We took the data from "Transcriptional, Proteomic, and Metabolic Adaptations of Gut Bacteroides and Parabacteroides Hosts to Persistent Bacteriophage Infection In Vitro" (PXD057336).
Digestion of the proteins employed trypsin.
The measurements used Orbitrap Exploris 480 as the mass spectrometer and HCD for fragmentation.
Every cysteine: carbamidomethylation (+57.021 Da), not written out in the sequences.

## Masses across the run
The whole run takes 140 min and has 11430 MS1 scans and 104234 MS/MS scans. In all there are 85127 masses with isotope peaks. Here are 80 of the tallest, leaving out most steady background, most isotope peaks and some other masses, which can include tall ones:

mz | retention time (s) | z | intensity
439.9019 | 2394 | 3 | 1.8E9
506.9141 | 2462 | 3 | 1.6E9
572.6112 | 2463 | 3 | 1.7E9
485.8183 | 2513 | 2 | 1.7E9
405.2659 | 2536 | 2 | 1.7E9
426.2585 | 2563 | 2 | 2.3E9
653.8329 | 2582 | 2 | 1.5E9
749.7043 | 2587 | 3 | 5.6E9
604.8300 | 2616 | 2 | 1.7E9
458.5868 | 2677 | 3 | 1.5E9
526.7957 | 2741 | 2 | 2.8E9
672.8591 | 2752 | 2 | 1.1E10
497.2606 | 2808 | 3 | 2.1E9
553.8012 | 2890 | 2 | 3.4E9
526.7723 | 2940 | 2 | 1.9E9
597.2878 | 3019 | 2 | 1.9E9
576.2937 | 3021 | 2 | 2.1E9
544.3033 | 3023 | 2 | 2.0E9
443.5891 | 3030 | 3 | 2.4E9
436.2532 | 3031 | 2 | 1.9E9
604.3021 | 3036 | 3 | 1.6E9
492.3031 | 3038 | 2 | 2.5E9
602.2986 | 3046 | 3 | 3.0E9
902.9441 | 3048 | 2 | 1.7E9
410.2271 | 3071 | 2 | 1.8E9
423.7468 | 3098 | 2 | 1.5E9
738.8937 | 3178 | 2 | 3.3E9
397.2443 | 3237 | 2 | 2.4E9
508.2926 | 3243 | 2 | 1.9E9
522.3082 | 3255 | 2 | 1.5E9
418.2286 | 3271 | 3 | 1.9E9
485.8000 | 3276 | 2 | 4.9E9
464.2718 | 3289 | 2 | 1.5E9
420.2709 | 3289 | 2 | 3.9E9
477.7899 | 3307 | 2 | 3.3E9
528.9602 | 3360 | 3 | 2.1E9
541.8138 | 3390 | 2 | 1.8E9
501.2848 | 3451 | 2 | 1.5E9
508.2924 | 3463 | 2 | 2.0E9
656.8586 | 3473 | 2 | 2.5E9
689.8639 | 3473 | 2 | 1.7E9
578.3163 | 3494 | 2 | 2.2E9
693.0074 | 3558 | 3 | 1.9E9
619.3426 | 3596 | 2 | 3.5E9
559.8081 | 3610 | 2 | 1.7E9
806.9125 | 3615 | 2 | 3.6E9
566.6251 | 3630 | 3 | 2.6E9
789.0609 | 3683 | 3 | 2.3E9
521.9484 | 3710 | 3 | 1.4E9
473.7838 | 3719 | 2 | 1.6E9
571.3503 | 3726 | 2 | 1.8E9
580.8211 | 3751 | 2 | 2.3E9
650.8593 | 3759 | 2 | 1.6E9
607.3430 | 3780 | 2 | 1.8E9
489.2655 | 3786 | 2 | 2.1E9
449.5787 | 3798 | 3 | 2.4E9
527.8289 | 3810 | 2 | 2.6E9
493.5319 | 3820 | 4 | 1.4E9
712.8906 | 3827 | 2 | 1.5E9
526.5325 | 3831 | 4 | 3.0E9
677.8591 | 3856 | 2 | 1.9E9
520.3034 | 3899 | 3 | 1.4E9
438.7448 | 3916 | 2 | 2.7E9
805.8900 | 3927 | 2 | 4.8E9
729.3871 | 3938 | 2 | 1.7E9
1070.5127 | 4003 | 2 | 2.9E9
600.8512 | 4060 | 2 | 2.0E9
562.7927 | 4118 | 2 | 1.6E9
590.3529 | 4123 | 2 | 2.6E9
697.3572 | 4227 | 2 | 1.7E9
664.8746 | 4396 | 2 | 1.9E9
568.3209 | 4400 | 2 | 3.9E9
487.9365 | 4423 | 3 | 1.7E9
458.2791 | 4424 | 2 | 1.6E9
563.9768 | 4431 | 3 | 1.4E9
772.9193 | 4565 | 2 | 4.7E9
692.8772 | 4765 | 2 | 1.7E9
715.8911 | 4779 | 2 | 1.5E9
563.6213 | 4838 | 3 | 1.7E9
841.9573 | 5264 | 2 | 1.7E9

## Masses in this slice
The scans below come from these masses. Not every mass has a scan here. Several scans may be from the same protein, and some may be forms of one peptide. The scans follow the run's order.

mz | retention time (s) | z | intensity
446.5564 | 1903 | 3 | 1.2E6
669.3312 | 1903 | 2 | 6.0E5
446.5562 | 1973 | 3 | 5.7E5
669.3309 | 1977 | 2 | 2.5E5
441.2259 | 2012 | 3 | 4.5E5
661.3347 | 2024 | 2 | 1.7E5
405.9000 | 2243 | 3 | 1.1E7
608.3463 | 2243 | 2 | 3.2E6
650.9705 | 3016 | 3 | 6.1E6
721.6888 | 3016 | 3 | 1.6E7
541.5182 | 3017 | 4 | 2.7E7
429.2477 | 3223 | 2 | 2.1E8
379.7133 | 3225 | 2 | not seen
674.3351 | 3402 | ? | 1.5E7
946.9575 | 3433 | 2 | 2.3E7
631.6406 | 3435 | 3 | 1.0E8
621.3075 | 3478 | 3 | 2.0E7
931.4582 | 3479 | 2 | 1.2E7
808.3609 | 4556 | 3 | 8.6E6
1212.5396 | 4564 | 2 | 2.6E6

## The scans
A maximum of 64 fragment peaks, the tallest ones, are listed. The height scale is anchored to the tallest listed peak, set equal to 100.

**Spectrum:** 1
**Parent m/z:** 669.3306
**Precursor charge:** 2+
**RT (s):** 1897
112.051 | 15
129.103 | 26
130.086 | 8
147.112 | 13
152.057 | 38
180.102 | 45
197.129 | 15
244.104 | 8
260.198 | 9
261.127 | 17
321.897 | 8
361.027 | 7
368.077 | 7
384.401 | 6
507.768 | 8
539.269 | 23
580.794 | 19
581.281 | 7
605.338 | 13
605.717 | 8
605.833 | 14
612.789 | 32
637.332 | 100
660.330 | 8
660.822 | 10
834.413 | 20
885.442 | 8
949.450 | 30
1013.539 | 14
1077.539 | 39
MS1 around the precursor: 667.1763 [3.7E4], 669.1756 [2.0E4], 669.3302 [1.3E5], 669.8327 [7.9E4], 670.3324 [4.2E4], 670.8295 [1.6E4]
Candidates: {"IM[+15.9949]KDGQNQM[+15.9949]LK": "99%"}
Labelled peaks: 129.10 = y1-18; 130.09 = y1-17; 147.11 = y1; 197.13 = b2-64; 260.20 = y2; 261.13 = b2; 539.27 = y9^2; 580.79 = y10-64^2; 612.79 = y10^2; 637.33 = prec-64^2; 660.33 = prec-18^2; 660.82 = prec-17^2; 834.41 = y7; 885.44 = y8-64; 949.45 = y8; 1013.54 = y9-64; 1077.54 = y9

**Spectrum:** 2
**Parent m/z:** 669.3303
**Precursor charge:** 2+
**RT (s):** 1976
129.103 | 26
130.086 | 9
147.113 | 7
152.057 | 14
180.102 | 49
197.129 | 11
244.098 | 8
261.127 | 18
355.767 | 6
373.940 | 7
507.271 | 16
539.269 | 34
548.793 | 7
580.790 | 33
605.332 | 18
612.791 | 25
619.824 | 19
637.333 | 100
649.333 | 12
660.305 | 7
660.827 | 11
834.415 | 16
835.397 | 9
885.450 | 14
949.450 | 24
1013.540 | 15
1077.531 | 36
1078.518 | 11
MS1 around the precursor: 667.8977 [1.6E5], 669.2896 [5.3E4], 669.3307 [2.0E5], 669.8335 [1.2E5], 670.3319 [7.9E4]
Same precursor as scan 1. The peaks in common include scan 1's b2, y1, y7, y8, y9, y9^2 and y10^2.
Candidates: {"IM[+15.9949]KDGQNQM[+15.9949]LK": "99%"}
Labelled peaks: 129.10 = y1-18; 130.09 = y1-17; 147.11 = y1; 197.13 = b2-64; 261.13 = b2; 507.27 = y9-64^2; 539.27 = y9^2; 580.79 = y10-64^2; 612.79 = y10^2; 637.33 = prec-64^2; 649.33 = y5; 660.83 = prec-17^2; 834.42 = y7; 949.45 = y8; 1013.54 = y9-64; 1077.53 = y9

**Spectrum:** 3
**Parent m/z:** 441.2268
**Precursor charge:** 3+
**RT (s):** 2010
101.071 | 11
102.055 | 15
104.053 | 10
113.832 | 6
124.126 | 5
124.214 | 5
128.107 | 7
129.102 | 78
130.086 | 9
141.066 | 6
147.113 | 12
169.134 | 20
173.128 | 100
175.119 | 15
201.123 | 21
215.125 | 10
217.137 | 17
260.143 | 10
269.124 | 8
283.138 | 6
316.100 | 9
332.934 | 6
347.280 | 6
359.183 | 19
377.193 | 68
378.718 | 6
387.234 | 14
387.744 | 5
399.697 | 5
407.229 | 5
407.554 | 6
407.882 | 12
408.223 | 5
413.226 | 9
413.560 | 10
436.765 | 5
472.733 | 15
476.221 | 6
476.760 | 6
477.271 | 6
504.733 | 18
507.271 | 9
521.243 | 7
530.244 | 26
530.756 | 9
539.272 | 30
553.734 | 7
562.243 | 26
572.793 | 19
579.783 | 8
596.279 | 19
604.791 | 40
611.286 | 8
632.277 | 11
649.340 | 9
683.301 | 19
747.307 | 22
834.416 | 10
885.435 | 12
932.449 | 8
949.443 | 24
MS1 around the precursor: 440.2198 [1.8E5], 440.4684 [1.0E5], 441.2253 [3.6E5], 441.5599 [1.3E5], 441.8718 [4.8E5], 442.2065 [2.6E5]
Against scan 2, this peptide measures about 15.99 Da lighter. Shared peaks include that scan's y1, y5, y7, y8 and y9^2. Shifted by that mass, divided by the ion's charge: that scan's y10^2 to 604.79.
Candidates: {"IMKDGQNQM[+15.9949]LK": "99%"}
Labelled peaks: 101.07 = Imm-Q; 104.05 = Imm-M; 129.10 = y1-18; 130.09 = y1-17; 147.11 = y1; 217.14 = a2; 407.23 = y3; 507.27 = y9-64^2; 530.76 = y9-17^2; 539.27 = y9^2; 572.79 = y10-64^2; 596.28 = y10-17^2; 604.79 = y10^2; 649.34 = y5; 834.42 = y7; 949.44 = y8

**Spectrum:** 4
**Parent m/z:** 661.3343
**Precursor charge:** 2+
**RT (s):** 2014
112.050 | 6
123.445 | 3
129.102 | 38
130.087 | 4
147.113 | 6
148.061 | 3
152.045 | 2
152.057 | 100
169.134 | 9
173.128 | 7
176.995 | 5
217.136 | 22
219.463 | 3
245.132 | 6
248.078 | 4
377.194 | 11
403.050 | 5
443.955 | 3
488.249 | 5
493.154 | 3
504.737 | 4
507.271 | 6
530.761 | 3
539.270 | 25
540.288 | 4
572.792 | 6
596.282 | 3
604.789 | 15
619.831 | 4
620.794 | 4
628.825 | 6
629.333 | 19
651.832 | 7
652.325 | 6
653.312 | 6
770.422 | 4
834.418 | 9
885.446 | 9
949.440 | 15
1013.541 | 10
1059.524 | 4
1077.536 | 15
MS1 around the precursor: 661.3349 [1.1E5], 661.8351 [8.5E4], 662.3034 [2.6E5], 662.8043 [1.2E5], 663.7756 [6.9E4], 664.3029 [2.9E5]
The same neutral mass as scan 3, in a different charge state and at about the same time. Recurring here: that scan's y1, y7, y8, y9^2 and y10^2.
Candidates: {"IMKDGQNQM[+15.9949]LK": "99%"}
Labelled peaks: 129.10 = y1-18; 130.09 = y1-17; 147.11 = y1; 217.14 = a2; 245.13 = b2; 488.25 = b4; 507.27 = y9-64^2; 530.76 = y9-17^2; 539.27 = y9^2; 572.79 = y10-64^2; 596.28 = y10-17^2; 604.79 = y10^2; 629.33 = prec-64^2; 652.33 = prec-18^2; 834.42 = y7; 885.45 = y8-64; 949.44 = y8; 1013.54 = y9-64; 1059.52 = y9-18; 1077.54 = y9

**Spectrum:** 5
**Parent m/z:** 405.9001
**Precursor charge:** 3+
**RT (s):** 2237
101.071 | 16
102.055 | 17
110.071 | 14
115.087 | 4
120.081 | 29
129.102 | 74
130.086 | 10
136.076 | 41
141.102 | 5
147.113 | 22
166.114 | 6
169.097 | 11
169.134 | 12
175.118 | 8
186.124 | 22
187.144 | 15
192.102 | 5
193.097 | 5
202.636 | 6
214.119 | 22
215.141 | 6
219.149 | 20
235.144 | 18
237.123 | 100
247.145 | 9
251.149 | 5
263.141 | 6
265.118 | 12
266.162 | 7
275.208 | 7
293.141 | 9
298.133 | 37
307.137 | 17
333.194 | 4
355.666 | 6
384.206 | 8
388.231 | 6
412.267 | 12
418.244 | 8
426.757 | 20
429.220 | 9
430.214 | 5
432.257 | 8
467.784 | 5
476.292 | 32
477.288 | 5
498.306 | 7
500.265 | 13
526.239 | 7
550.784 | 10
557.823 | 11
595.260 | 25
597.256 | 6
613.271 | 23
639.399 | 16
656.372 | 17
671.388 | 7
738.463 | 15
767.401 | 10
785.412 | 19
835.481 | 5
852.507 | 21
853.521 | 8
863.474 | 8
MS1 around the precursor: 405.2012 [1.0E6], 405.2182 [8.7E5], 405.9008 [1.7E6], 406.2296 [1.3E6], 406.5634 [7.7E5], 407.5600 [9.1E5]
Candidates: {"TYVNVNIHKK": "99%"}
Labelled peaks: 110.07 = Imm-H; 129.10 = y1-18; 130.09 = y1-17; 136.08 = Imm-Y; 147.11 = y1; 237.12 = a2; 265.12 = b2; 275.21 = y2; 412.27 = y3; 418.24 = y7-17^2; 426.76 = y7^2; 476.29 = y8^2; 557.82 = y9^2; 639.40 = y5; 738.46 = y6; 835.48 = y7-17; 852.51 = y7

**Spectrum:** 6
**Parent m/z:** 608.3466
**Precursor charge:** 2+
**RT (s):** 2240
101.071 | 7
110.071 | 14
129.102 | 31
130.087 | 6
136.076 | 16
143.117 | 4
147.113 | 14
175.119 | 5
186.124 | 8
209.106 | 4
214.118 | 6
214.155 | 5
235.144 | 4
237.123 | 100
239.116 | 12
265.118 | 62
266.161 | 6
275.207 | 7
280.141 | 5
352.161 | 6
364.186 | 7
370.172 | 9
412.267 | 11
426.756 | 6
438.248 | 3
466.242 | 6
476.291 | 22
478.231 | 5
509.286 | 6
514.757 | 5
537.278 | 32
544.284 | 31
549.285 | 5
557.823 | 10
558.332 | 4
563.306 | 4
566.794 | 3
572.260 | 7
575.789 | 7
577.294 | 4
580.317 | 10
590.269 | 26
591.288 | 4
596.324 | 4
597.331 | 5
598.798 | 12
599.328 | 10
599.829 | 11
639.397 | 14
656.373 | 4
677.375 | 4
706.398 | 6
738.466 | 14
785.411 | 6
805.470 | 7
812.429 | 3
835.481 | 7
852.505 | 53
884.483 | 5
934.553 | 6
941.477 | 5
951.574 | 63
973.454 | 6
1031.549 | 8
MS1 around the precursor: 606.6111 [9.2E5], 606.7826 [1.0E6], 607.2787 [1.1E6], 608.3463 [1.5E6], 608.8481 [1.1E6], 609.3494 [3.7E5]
The same neutral mass as scan 5, at another charge and at about the same time. Shared peaks include scan 5's y2, y3, y5, y6, y7, y7^2, y8^2 and y9^2.
Candidates: {"TYVNVNIHKK": "99%"}
Labelled peaks: 110.07 = Imm-H; 129.10 = y1-18; 130.09 = y1-17; 136.08 = Imm-Y; 147.11 = y1; 186.12 = internal-VN-28; 214.12 = internal-VN; 237.12 = a2; 265.12 = b2; 266.16 = internal-HK; 275.21 = y2; 364.19 = b3; 412.27 = y3; 426.76 = y7^2; 476.29 = y8^2; 478.23 = b4; 557.82 = y9^2; 577.29 = b5; 599.83 = prec-17^2; 639.40 = y5; 738.47 = y6; 835.48 = y7-17; 852.51 = y7; 934.55 = y8-17; 941.48 = b8; 951.57 = y8

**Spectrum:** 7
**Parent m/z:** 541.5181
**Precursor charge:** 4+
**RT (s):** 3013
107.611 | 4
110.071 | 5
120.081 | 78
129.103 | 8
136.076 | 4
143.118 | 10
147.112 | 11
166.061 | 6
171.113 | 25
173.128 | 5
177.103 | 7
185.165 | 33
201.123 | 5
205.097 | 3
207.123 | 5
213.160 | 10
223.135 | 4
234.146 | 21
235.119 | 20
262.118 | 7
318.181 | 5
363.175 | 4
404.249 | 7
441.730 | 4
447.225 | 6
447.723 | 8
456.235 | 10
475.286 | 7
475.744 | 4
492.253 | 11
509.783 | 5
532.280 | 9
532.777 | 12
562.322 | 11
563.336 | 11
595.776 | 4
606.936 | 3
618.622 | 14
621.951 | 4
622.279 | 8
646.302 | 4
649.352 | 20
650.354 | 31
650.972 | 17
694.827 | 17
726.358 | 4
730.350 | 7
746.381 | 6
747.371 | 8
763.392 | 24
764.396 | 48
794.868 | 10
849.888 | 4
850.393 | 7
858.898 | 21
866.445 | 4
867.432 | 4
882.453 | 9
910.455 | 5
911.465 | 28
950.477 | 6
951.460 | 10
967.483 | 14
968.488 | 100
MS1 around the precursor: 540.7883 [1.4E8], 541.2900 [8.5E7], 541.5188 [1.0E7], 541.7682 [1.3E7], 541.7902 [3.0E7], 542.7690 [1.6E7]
Candidates: {"LVPHQEAPTNICWGDRNR": "99%"}
Labelled peaks: 110.07 = Imm-H; 185.17 = a2; 213.16 = b2; 223.14 = y3^2; 595.78 = y9^2; 618.62 = y15^3; 646.30 = y10^2; 650.97 = y16^3; 694.83 = y11^2; 730.35 = y12^2; 794.87 = y13^2; 849.89 = y14-18^2; 850.39 = y14-18^2 M+1; 858.90 = y14^2
Likely interfering peptide: IGFNSSAGISK, 2+, precursor 540.79. Ions: 147.11 = y1; 171.11 = b2; 234.15 = y2; 318.18 = b3; 404.25 = y4; 475.29 = y5; 562.32 = y6; 649.35 = y7; 763.39 = y8; 967.48 = y10

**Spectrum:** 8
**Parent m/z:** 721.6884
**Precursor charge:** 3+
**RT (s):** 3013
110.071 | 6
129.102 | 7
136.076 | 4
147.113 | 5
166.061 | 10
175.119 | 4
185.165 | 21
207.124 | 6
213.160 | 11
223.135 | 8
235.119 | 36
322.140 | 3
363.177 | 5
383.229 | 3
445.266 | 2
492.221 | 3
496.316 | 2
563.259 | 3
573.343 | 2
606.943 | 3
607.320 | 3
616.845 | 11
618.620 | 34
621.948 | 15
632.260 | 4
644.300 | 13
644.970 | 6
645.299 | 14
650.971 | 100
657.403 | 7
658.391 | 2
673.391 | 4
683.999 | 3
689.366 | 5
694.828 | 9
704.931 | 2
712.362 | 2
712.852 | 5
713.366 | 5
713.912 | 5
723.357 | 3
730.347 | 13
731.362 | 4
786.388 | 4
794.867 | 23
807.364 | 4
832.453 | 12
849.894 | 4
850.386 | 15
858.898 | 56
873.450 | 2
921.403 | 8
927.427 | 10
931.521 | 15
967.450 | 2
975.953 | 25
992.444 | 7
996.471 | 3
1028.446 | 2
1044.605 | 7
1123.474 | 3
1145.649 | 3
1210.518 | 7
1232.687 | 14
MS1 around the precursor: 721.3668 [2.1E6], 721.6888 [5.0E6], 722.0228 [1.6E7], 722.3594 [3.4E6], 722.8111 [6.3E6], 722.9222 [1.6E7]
The same neutral mass as scan 7, at another charge and at about the same time. Shared peaks include that scan's b2, y3^2, y11^2, y12^2, y13^2, y14^2, y15^3 and y16^3.
Candidates: {"LVPHQEAPTNICWGDRNR": "90%"}
Labelled peaks: 110.07 = Imm-H; 175.12 = y1; 185.17 = a2; 213.16 = b2; 223.14 = y3^2; 363.18 = internal-PHQ; 445.27 = y3; 492.22 = internal-PHQE; 563.26 = internal-PHQEA; 618.62 = y15^3; 650.97 = y16^3; 684.00 = y17^3; 694.83 = y11^2; 730.35 = y12^2; 794.87 = y13^2; 849.89 = y14-18^2; 850.39 = y14-17^2; 858.90 = y14^2; 927.43 = y15^2; 975.95 = y16^2

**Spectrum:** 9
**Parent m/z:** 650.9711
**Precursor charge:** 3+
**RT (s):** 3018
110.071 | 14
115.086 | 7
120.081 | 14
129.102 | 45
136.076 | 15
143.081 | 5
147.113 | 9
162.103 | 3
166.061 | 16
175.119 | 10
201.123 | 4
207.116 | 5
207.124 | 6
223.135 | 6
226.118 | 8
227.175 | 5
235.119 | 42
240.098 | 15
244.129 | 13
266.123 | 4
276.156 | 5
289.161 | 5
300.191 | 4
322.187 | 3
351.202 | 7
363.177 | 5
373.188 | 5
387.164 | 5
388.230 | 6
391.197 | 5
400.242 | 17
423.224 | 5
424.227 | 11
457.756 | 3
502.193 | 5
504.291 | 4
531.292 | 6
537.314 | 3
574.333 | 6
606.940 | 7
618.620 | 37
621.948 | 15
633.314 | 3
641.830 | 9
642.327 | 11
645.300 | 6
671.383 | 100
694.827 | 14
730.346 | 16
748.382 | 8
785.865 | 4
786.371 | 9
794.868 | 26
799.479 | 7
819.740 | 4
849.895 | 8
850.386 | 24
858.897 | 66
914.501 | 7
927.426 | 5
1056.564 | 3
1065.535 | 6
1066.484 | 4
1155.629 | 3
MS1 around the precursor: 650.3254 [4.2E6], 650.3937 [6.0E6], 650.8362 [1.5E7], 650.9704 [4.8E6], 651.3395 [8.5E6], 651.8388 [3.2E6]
Against scan 7, this peptide measures about 212.15 Da lighter. The two peak together, so the shorter may have broken off the longer in the ion source. The peaks in common include that scan's y3^2, y11^2, y12^2, y13^2, y14^2 and y15^3.
Candidates: {"PHQEAPTNICWGDRNR": "99%"}
Labelled peaks: 110.07 = Imm-H; 175.12 = y1; 207.12 = a2; 223.14 = y3^2; 235.12 = b2; 289.16 = y2; 363.18 = b3; 618.62 = y15^3; 645.30 = prec-17^3; 694.83 = y11^2; 730.35 = y12^2; 785.87 = y13-18^2; 786.37 = y6-17; 794.87 = y13^2; 849.90 = y14-18^2; 850.39 = y14-17^2; 858.90 = y14^2; 927.43 = y15^2

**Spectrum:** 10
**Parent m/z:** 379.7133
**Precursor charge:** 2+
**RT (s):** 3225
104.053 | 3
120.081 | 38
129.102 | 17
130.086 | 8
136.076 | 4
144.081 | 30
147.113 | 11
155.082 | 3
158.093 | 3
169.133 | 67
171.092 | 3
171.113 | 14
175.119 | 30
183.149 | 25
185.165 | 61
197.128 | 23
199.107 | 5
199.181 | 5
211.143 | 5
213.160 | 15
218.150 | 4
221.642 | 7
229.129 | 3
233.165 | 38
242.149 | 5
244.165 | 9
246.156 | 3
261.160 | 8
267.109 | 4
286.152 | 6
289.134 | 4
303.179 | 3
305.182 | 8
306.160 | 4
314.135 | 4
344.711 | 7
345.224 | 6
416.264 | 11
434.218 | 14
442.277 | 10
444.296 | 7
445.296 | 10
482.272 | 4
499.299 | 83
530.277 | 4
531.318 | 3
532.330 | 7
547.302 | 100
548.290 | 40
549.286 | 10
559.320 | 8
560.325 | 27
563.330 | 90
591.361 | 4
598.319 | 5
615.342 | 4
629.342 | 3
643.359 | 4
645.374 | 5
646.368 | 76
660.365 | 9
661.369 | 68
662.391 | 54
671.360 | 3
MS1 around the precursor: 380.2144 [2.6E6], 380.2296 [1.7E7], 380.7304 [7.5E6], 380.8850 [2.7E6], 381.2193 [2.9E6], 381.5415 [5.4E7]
Candidates: {"PLGWSAK": "70%"}
Labelled peaks: 129.10 = y1-18; 130.09 = y1-17; 147.11 = y1; 183.15 = a2; 211.14 = b2; 218.15 = y2; 305.18 = y3; 530.28 = y5-18; 643.36 = y6-18; 661.37 = y6

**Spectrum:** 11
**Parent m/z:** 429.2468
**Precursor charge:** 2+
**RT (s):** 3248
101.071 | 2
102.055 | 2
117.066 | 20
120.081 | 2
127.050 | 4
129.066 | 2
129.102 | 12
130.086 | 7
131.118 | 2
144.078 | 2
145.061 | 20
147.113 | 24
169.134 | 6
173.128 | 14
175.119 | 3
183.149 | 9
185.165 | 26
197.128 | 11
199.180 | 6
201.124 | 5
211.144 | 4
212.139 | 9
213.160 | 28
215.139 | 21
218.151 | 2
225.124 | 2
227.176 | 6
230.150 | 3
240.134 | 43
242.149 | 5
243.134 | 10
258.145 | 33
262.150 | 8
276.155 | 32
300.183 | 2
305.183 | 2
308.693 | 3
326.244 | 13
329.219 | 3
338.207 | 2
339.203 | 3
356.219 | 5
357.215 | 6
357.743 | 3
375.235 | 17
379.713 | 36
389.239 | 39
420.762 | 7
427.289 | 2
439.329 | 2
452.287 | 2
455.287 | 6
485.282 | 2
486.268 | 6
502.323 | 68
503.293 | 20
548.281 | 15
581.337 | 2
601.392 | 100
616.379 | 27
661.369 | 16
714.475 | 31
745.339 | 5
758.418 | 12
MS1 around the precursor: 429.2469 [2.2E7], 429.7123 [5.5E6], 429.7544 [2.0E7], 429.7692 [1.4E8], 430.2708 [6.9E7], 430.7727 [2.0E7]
Candidates: {"VPLGWSAK": "99%"}
Labelled peaks: 129.10 = y1-18; 130.09 = y1-17; 147.11 = y1; 169.13 = a2; 197.13 = b2; 201.12 = y2-17; 218.15 = y2; 305.18 = y3; 379.71 = y7^2; 548.28 = y5; 661.37 = y6; 758.42 = y7
Likely interfering peptide: GSIVIIEK, 2+, precursor 429.77. Ions: 145.06 = b2; 258.15 = b3; 276.16 = y2; 357.22 = b4; 389.24 = y3; 502.32 = y4; 601.39 = y5; 714.48 = y6

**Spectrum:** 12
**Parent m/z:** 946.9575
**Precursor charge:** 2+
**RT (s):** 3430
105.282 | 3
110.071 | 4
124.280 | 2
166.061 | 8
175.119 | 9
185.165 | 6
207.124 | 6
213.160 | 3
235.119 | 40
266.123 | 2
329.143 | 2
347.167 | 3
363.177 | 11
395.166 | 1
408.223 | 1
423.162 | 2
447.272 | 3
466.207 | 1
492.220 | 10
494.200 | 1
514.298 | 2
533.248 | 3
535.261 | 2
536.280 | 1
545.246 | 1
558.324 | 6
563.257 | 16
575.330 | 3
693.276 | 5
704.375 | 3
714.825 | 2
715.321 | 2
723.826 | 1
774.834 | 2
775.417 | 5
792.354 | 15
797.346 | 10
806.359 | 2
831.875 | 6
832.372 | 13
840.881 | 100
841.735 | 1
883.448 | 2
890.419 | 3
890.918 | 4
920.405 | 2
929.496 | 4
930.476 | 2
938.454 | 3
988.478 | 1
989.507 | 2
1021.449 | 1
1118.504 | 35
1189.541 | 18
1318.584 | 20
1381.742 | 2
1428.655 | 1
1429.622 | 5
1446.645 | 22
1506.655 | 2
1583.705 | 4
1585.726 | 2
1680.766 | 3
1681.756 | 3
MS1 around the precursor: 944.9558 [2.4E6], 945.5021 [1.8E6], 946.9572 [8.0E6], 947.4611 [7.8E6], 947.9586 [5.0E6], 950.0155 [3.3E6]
Relative to scan 8, this peptide measures about 270.14 Da lighter. Recurring here: scan 8's b2 and y1. Moved by the same mass, divided by the ion's charge: scan 8's y14^2 to 723.83 (y12^2 here), y15^2 to 792.35 (y13^2 here), y16^2 to 840.88 (y14^2 here).
Candidates: {"LVPHQEAPTNICWGDR": "99%"}
Labelled peaks: 110.07 = Imm-H; 175.12 = y1; 185.17 = a2; 207.12 = internal-PH-28; 213.16 = b2; 235.12 = internal-PH; 266.12 = internal-HQ; 329.14 = internal-QEA; 347.17 = y3; 363.18 = internal-PHQ; 395.17 = internal-HQE; 447.27 = b4; 466.21 = internal-HQEA; 492.22 = internal-PHQE; 533.25 = y4; 563.26 = internal-PHQEA; 575.33 = b5; 693.28 = y5; 704.38 = b6; 714.83 = y12-18^2; 715.32 = y12-18^2 M+1; 723.83 = y12^2; 775.42 = b7; 792.35 = y13^2; 806.36 = y6; 831.88 = y14-18^2; 832.37 = y14-17^2; 840.88 = y14^2; 890.42 = y15^2; 890.92 = y15^2 M+1; 920.41 = y7; 1021.45 = y8; 1118.50 = y9; 1189.54 = y10; 1318.58 = y11; 1429.62 = y12-17; 1446.65 = y12; 1583.71 = y13; 1680.77 = y14; 1681.76 = y14 M+1

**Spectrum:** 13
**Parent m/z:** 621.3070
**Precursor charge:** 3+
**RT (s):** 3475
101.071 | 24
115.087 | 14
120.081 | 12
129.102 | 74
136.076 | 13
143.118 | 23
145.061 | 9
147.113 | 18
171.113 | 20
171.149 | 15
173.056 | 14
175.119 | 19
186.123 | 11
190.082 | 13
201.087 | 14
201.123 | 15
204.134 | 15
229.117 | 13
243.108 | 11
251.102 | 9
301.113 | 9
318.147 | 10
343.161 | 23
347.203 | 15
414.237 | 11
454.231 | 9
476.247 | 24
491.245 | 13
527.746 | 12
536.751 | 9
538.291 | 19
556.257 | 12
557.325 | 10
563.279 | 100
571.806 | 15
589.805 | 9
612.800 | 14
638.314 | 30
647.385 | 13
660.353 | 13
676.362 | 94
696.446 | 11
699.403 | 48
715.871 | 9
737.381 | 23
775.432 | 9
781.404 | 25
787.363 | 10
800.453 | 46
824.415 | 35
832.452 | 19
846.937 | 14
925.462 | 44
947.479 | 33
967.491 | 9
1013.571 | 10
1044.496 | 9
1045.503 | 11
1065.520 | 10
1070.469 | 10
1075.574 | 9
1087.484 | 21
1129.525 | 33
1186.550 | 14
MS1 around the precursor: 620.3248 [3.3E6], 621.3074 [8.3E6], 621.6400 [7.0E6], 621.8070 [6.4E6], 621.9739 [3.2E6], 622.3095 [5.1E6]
Candidates: {"DGQNQMLKDGVLSETAR": "99%"}
Labelled peaks: 101.07 = Imm-Q; 145.06 = a2; 173.06 = b2; 175.12 = y1; 301.11 = b3; 347.20 = y3; 414.24 = internal-LKDG; 476.25 = y4; 538.29 = y10^2; 563.28 = y5; 660.35 = y12^2; 676.36 = y6; 715.87 = y13-17^2; 775.43 = y7; 781.40 = y14^2; 832.45 = y8; 947.48 = y9; 1075.57 = y10; 1087.48 = b10; 1186.55 = b11
Likely interfering peptide: IGM[+15.9949]TSVFSAEGK, 2+, precursor 621.81. Ions: 147.11 = y1; 171.11 = b2; 204.13 = y2; 318.15 = b3; 491.25 = y5; 638.31 = y6; 737.38 = y7; 824.42 = y8; 925.46 = y9; 1129.53 = y11

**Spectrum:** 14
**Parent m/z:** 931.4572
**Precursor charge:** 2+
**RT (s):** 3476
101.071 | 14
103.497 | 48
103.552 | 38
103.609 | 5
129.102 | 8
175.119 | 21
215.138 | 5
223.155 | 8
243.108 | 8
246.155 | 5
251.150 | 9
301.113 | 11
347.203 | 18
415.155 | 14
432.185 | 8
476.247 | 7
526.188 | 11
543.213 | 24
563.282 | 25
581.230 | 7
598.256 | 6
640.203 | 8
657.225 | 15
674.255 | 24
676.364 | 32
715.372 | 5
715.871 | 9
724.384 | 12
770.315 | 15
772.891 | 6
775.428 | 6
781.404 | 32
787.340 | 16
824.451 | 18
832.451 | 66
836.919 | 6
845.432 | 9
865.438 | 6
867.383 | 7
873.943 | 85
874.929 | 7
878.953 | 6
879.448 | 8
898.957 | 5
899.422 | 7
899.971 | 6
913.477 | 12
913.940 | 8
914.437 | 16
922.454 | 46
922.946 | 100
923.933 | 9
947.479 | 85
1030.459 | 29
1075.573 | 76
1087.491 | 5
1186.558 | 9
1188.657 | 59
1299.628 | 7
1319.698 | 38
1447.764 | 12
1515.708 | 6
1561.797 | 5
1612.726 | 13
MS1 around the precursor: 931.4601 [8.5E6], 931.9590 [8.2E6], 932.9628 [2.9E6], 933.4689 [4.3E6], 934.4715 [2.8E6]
Same neutral mass as scan 13, in a different charge state and at about the same time. The peaks in common include that scan's y4, y5, y6, y7, y8, y9, y10 and y14^2.
Candidates: {"DGQNQMLKDGVLSETAR": "99%"}
Labelled peaks: 101.07 = Imm-Q; 175.12 = y1; 243.11 = internal-QN; 246.16 = y2; 301.11 = b3; 347.20 = y3; 415.16 = b4; 476.25 = y4; 526.19 = b5-17; 543.21 = b5; 563.28 = y5; 657.23 = b6-17; 674.26 = b6; 676.36 = y6; 715.37 = y13-18^2; 715.87 = y13-17^2; 724.38 = y13^2; 770.32 = b7-17; 772.89 = y14-17^2; 775.43 = y7; 781.40 = y14^2; 787.34 = b7; 832.45 = y8; 836.92 = y15-17^2; 845.43 = y15^2; 865.44 = y16-17^2; 873.94 = y16^2; 922.45 = prec-18^2; 922.95 = prec-17^2; 947.48 = y9; 1030.46 = b9; 1075.57 = y10; 1087.49 = b10; 1186.56 = b11; 1188.66 = y11; 1299.63 = b12; 1319.70 = y12; 1447.76 = y13; 1515.71 = b14; 1561.80 = y14

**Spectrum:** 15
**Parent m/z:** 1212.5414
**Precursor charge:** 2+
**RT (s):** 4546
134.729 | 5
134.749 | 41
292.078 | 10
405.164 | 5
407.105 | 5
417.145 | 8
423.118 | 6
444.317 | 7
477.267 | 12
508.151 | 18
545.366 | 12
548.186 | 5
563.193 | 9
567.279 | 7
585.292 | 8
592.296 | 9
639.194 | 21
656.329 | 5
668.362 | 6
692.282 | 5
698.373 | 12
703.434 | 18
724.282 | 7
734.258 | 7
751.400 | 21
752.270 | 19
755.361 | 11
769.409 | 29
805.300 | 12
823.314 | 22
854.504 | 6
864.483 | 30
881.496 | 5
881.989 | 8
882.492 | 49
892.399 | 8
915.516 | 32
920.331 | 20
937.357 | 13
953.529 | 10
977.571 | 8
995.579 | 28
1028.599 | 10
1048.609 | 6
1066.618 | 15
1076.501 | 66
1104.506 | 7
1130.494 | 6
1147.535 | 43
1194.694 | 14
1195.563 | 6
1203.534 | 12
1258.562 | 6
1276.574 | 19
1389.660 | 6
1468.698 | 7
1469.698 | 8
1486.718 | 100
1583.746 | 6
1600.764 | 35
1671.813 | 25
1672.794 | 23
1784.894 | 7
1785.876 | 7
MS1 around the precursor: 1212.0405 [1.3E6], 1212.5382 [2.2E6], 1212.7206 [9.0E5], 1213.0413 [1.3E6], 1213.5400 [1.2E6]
Candidates: {"TDMCMLANPLEAPSHYDTTQK selected as M+1": "99%"}
Labelled peaks: 292.08 = internal-MC; 405.16 = internal-CML; 407.11 = internal-DMC; 423.12 = internal-MCM; 477.27 = y4; 508.15 = b4; 592.30 = y5; 639.19 = b5; 724.28 = a6; 734.26 = b6-18; 752.27 = b6; 755.36 = y6; 805.30 = b7-18; 823.31 = b7; 892.40 = y7; 920.33 = b8-17; 937.36 = b8; 1076.50 = y9; 1130.49 = y10-17; 1147.54 = y10; 1203.53 = prec-17^2; 1258.56 = y11-18; 1276.57 = y11; 1389.66 = y12; 1468.70 = y13-18; 1469.70 = y13-17; 1486.72 = y13; 1583.75 = y14-17; 1600.76 = y14; 1671.81 = y15; 1784.89 = y16

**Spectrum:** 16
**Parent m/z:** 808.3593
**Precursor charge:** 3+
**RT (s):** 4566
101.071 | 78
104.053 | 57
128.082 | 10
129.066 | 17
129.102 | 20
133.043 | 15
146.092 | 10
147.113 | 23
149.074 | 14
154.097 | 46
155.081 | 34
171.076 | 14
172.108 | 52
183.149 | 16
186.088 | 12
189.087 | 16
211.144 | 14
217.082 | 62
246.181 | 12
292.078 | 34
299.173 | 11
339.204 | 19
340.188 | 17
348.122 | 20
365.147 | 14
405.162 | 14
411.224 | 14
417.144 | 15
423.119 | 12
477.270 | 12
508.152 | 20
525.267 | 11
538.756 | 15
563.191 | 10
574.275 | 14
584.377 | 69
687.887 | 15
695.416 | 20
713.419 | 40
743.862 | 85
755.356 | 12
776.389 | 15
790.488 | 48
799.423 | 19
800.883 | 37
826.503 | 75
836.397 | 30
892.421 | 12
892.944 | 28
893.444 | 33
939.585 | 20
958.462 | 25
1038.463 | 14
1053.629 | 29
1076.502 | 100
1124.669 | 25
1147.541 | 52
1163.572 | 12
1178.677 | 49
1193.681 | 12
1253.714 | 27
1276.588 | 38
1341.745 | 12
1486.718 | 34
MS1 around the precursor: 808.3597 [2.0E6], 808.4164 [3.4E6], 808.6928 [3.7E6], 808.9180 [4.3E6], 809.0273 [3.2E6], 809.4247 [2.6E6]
Candidates: {"TDMCMLANPLEAPSHYDTTQK": "99%"}
Labelled peaks: 101.07 = Imm-Q; 104.05 = Imm-M; 129.10 = y1-18; 133.04 = Imm-C(cam); 147.11 = y1; 183.15 = internal-PL-28; 186.09 = internal-AN; 189.09 = a2; 211.14 = internal-PL; 217.08 = b2; 292.08 = internal-MC; 299.17 = internal-LAN; 340.19 = internal-PLE; 348.12 = b3; 405.16 = internal-CML; 411.22 = internal-PLEA; 423.12 = internal-MCM; 477.27 = y4; 508.15 = b4; 538.76 = y9^2; 574.28 = y10^2; 743.86 = y13^2; 755.36 = y6; 800.88 = y14^2; 836.40 = y15^2; 892.42 = y7; 892.94 = y16^2; 893.44 = y16^2 M+1; 958.46 = y17^2; 1076.50 = y9; 1147.54 = y10; 1276.59 = y11; 1486.72 = y13

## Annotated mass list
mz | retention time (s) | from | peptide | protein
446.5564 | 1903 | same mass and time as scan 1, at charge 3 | IM[+15.9949]KDGQNQM[+15.9949]LK | Glutamine synthetase (A0A412P7W7)
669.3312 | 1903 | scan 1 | IM[+15.9949]KDGQNQM[+15.9949]LK | Glutamine synthetase (A0A412P7W7)
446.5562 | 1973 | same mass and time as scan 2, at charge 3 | IM[+15.9949]KDGQNQM[+15.9949]LK | Glutamine synthetase (A0A412P7W7)
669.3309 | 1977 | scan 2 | IM[+15.9949]KDGQNQM[+15.9949]LK | Glutamine synthetase (A0A412P7W7)
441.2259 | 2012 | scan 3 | IMKDGQNQM[+15.9949]LK | Glutamine synthetase (A0A412P7W7)
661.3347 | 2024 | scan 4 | IMKDGQNQM[+15.9949]LK | Glutamine synthetase (A0A412P7W7)
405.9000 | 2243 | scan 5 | TYVNVNIHKK | Glutamine synthetase (A0A412P7W7)
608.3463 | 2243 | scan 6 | TYVNVNIHKK | Glutamine synthetase (A0A412P7W7)
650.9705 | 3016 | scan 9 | PHQEAPTNICWGDRNR | Glutamine synthetase (A0A412P7W7)
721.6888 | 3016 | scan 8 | LVPHQEAPTNICWGDRNR | Glutamine synthetase (A0A412P7W7)
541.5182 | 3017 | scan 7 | LVPHQEAPTNICWGDRNR | Glutamine synthetase (A0A412P7W7)
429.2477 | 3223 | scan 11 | VPLGWSAK | Glutamine synthetase (A0A412P7W7)
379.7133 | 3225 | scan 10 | PLGWSAK (uncertain) | Glutamine synthetase (A0A412P7W7), if the peptide is right
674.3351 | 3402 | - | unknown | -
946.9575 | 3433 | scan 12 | LVPHQEAPTNICWGDR | Glutamine synthetase (A0A412P7W7)
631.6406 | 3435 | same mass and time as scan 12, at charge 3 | LVPHQEAPTNICWGDR | Glutamine synthetase (A0A412P7W7)
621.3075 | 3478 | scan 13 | DGQNQMLKDGVLSETAR | Glutamine synthetase (A0A412P7W7)
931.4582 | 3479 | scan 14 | DGQNQMLKDGVLSETAR | Glutamine synthetase (A0A412P7W7)
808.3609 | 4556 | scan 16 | TDMCMLANPLEAPSHYDTTQK | Glutamine synthetase (A0A412P7W7)
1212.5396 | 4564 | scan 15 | TDMCMLANPLEAPSHYDTTQK selected as M+1 | Glutamine synthetase (A0A412P7W7)

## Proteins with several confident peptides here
- Scans 1, 2, 3, 4, 5, 6, 7, 8, 9, 11, 12, 13, 14, 15 and 16: 8 peptides of Glutamine synthetase (DWX27_13175, A0A412P7W7, Bacteroides intestinalis). These scans cover residues 275-294, 321-338, 344-372 and 413-422 of its 500 residues. Scan 10 may belong here too.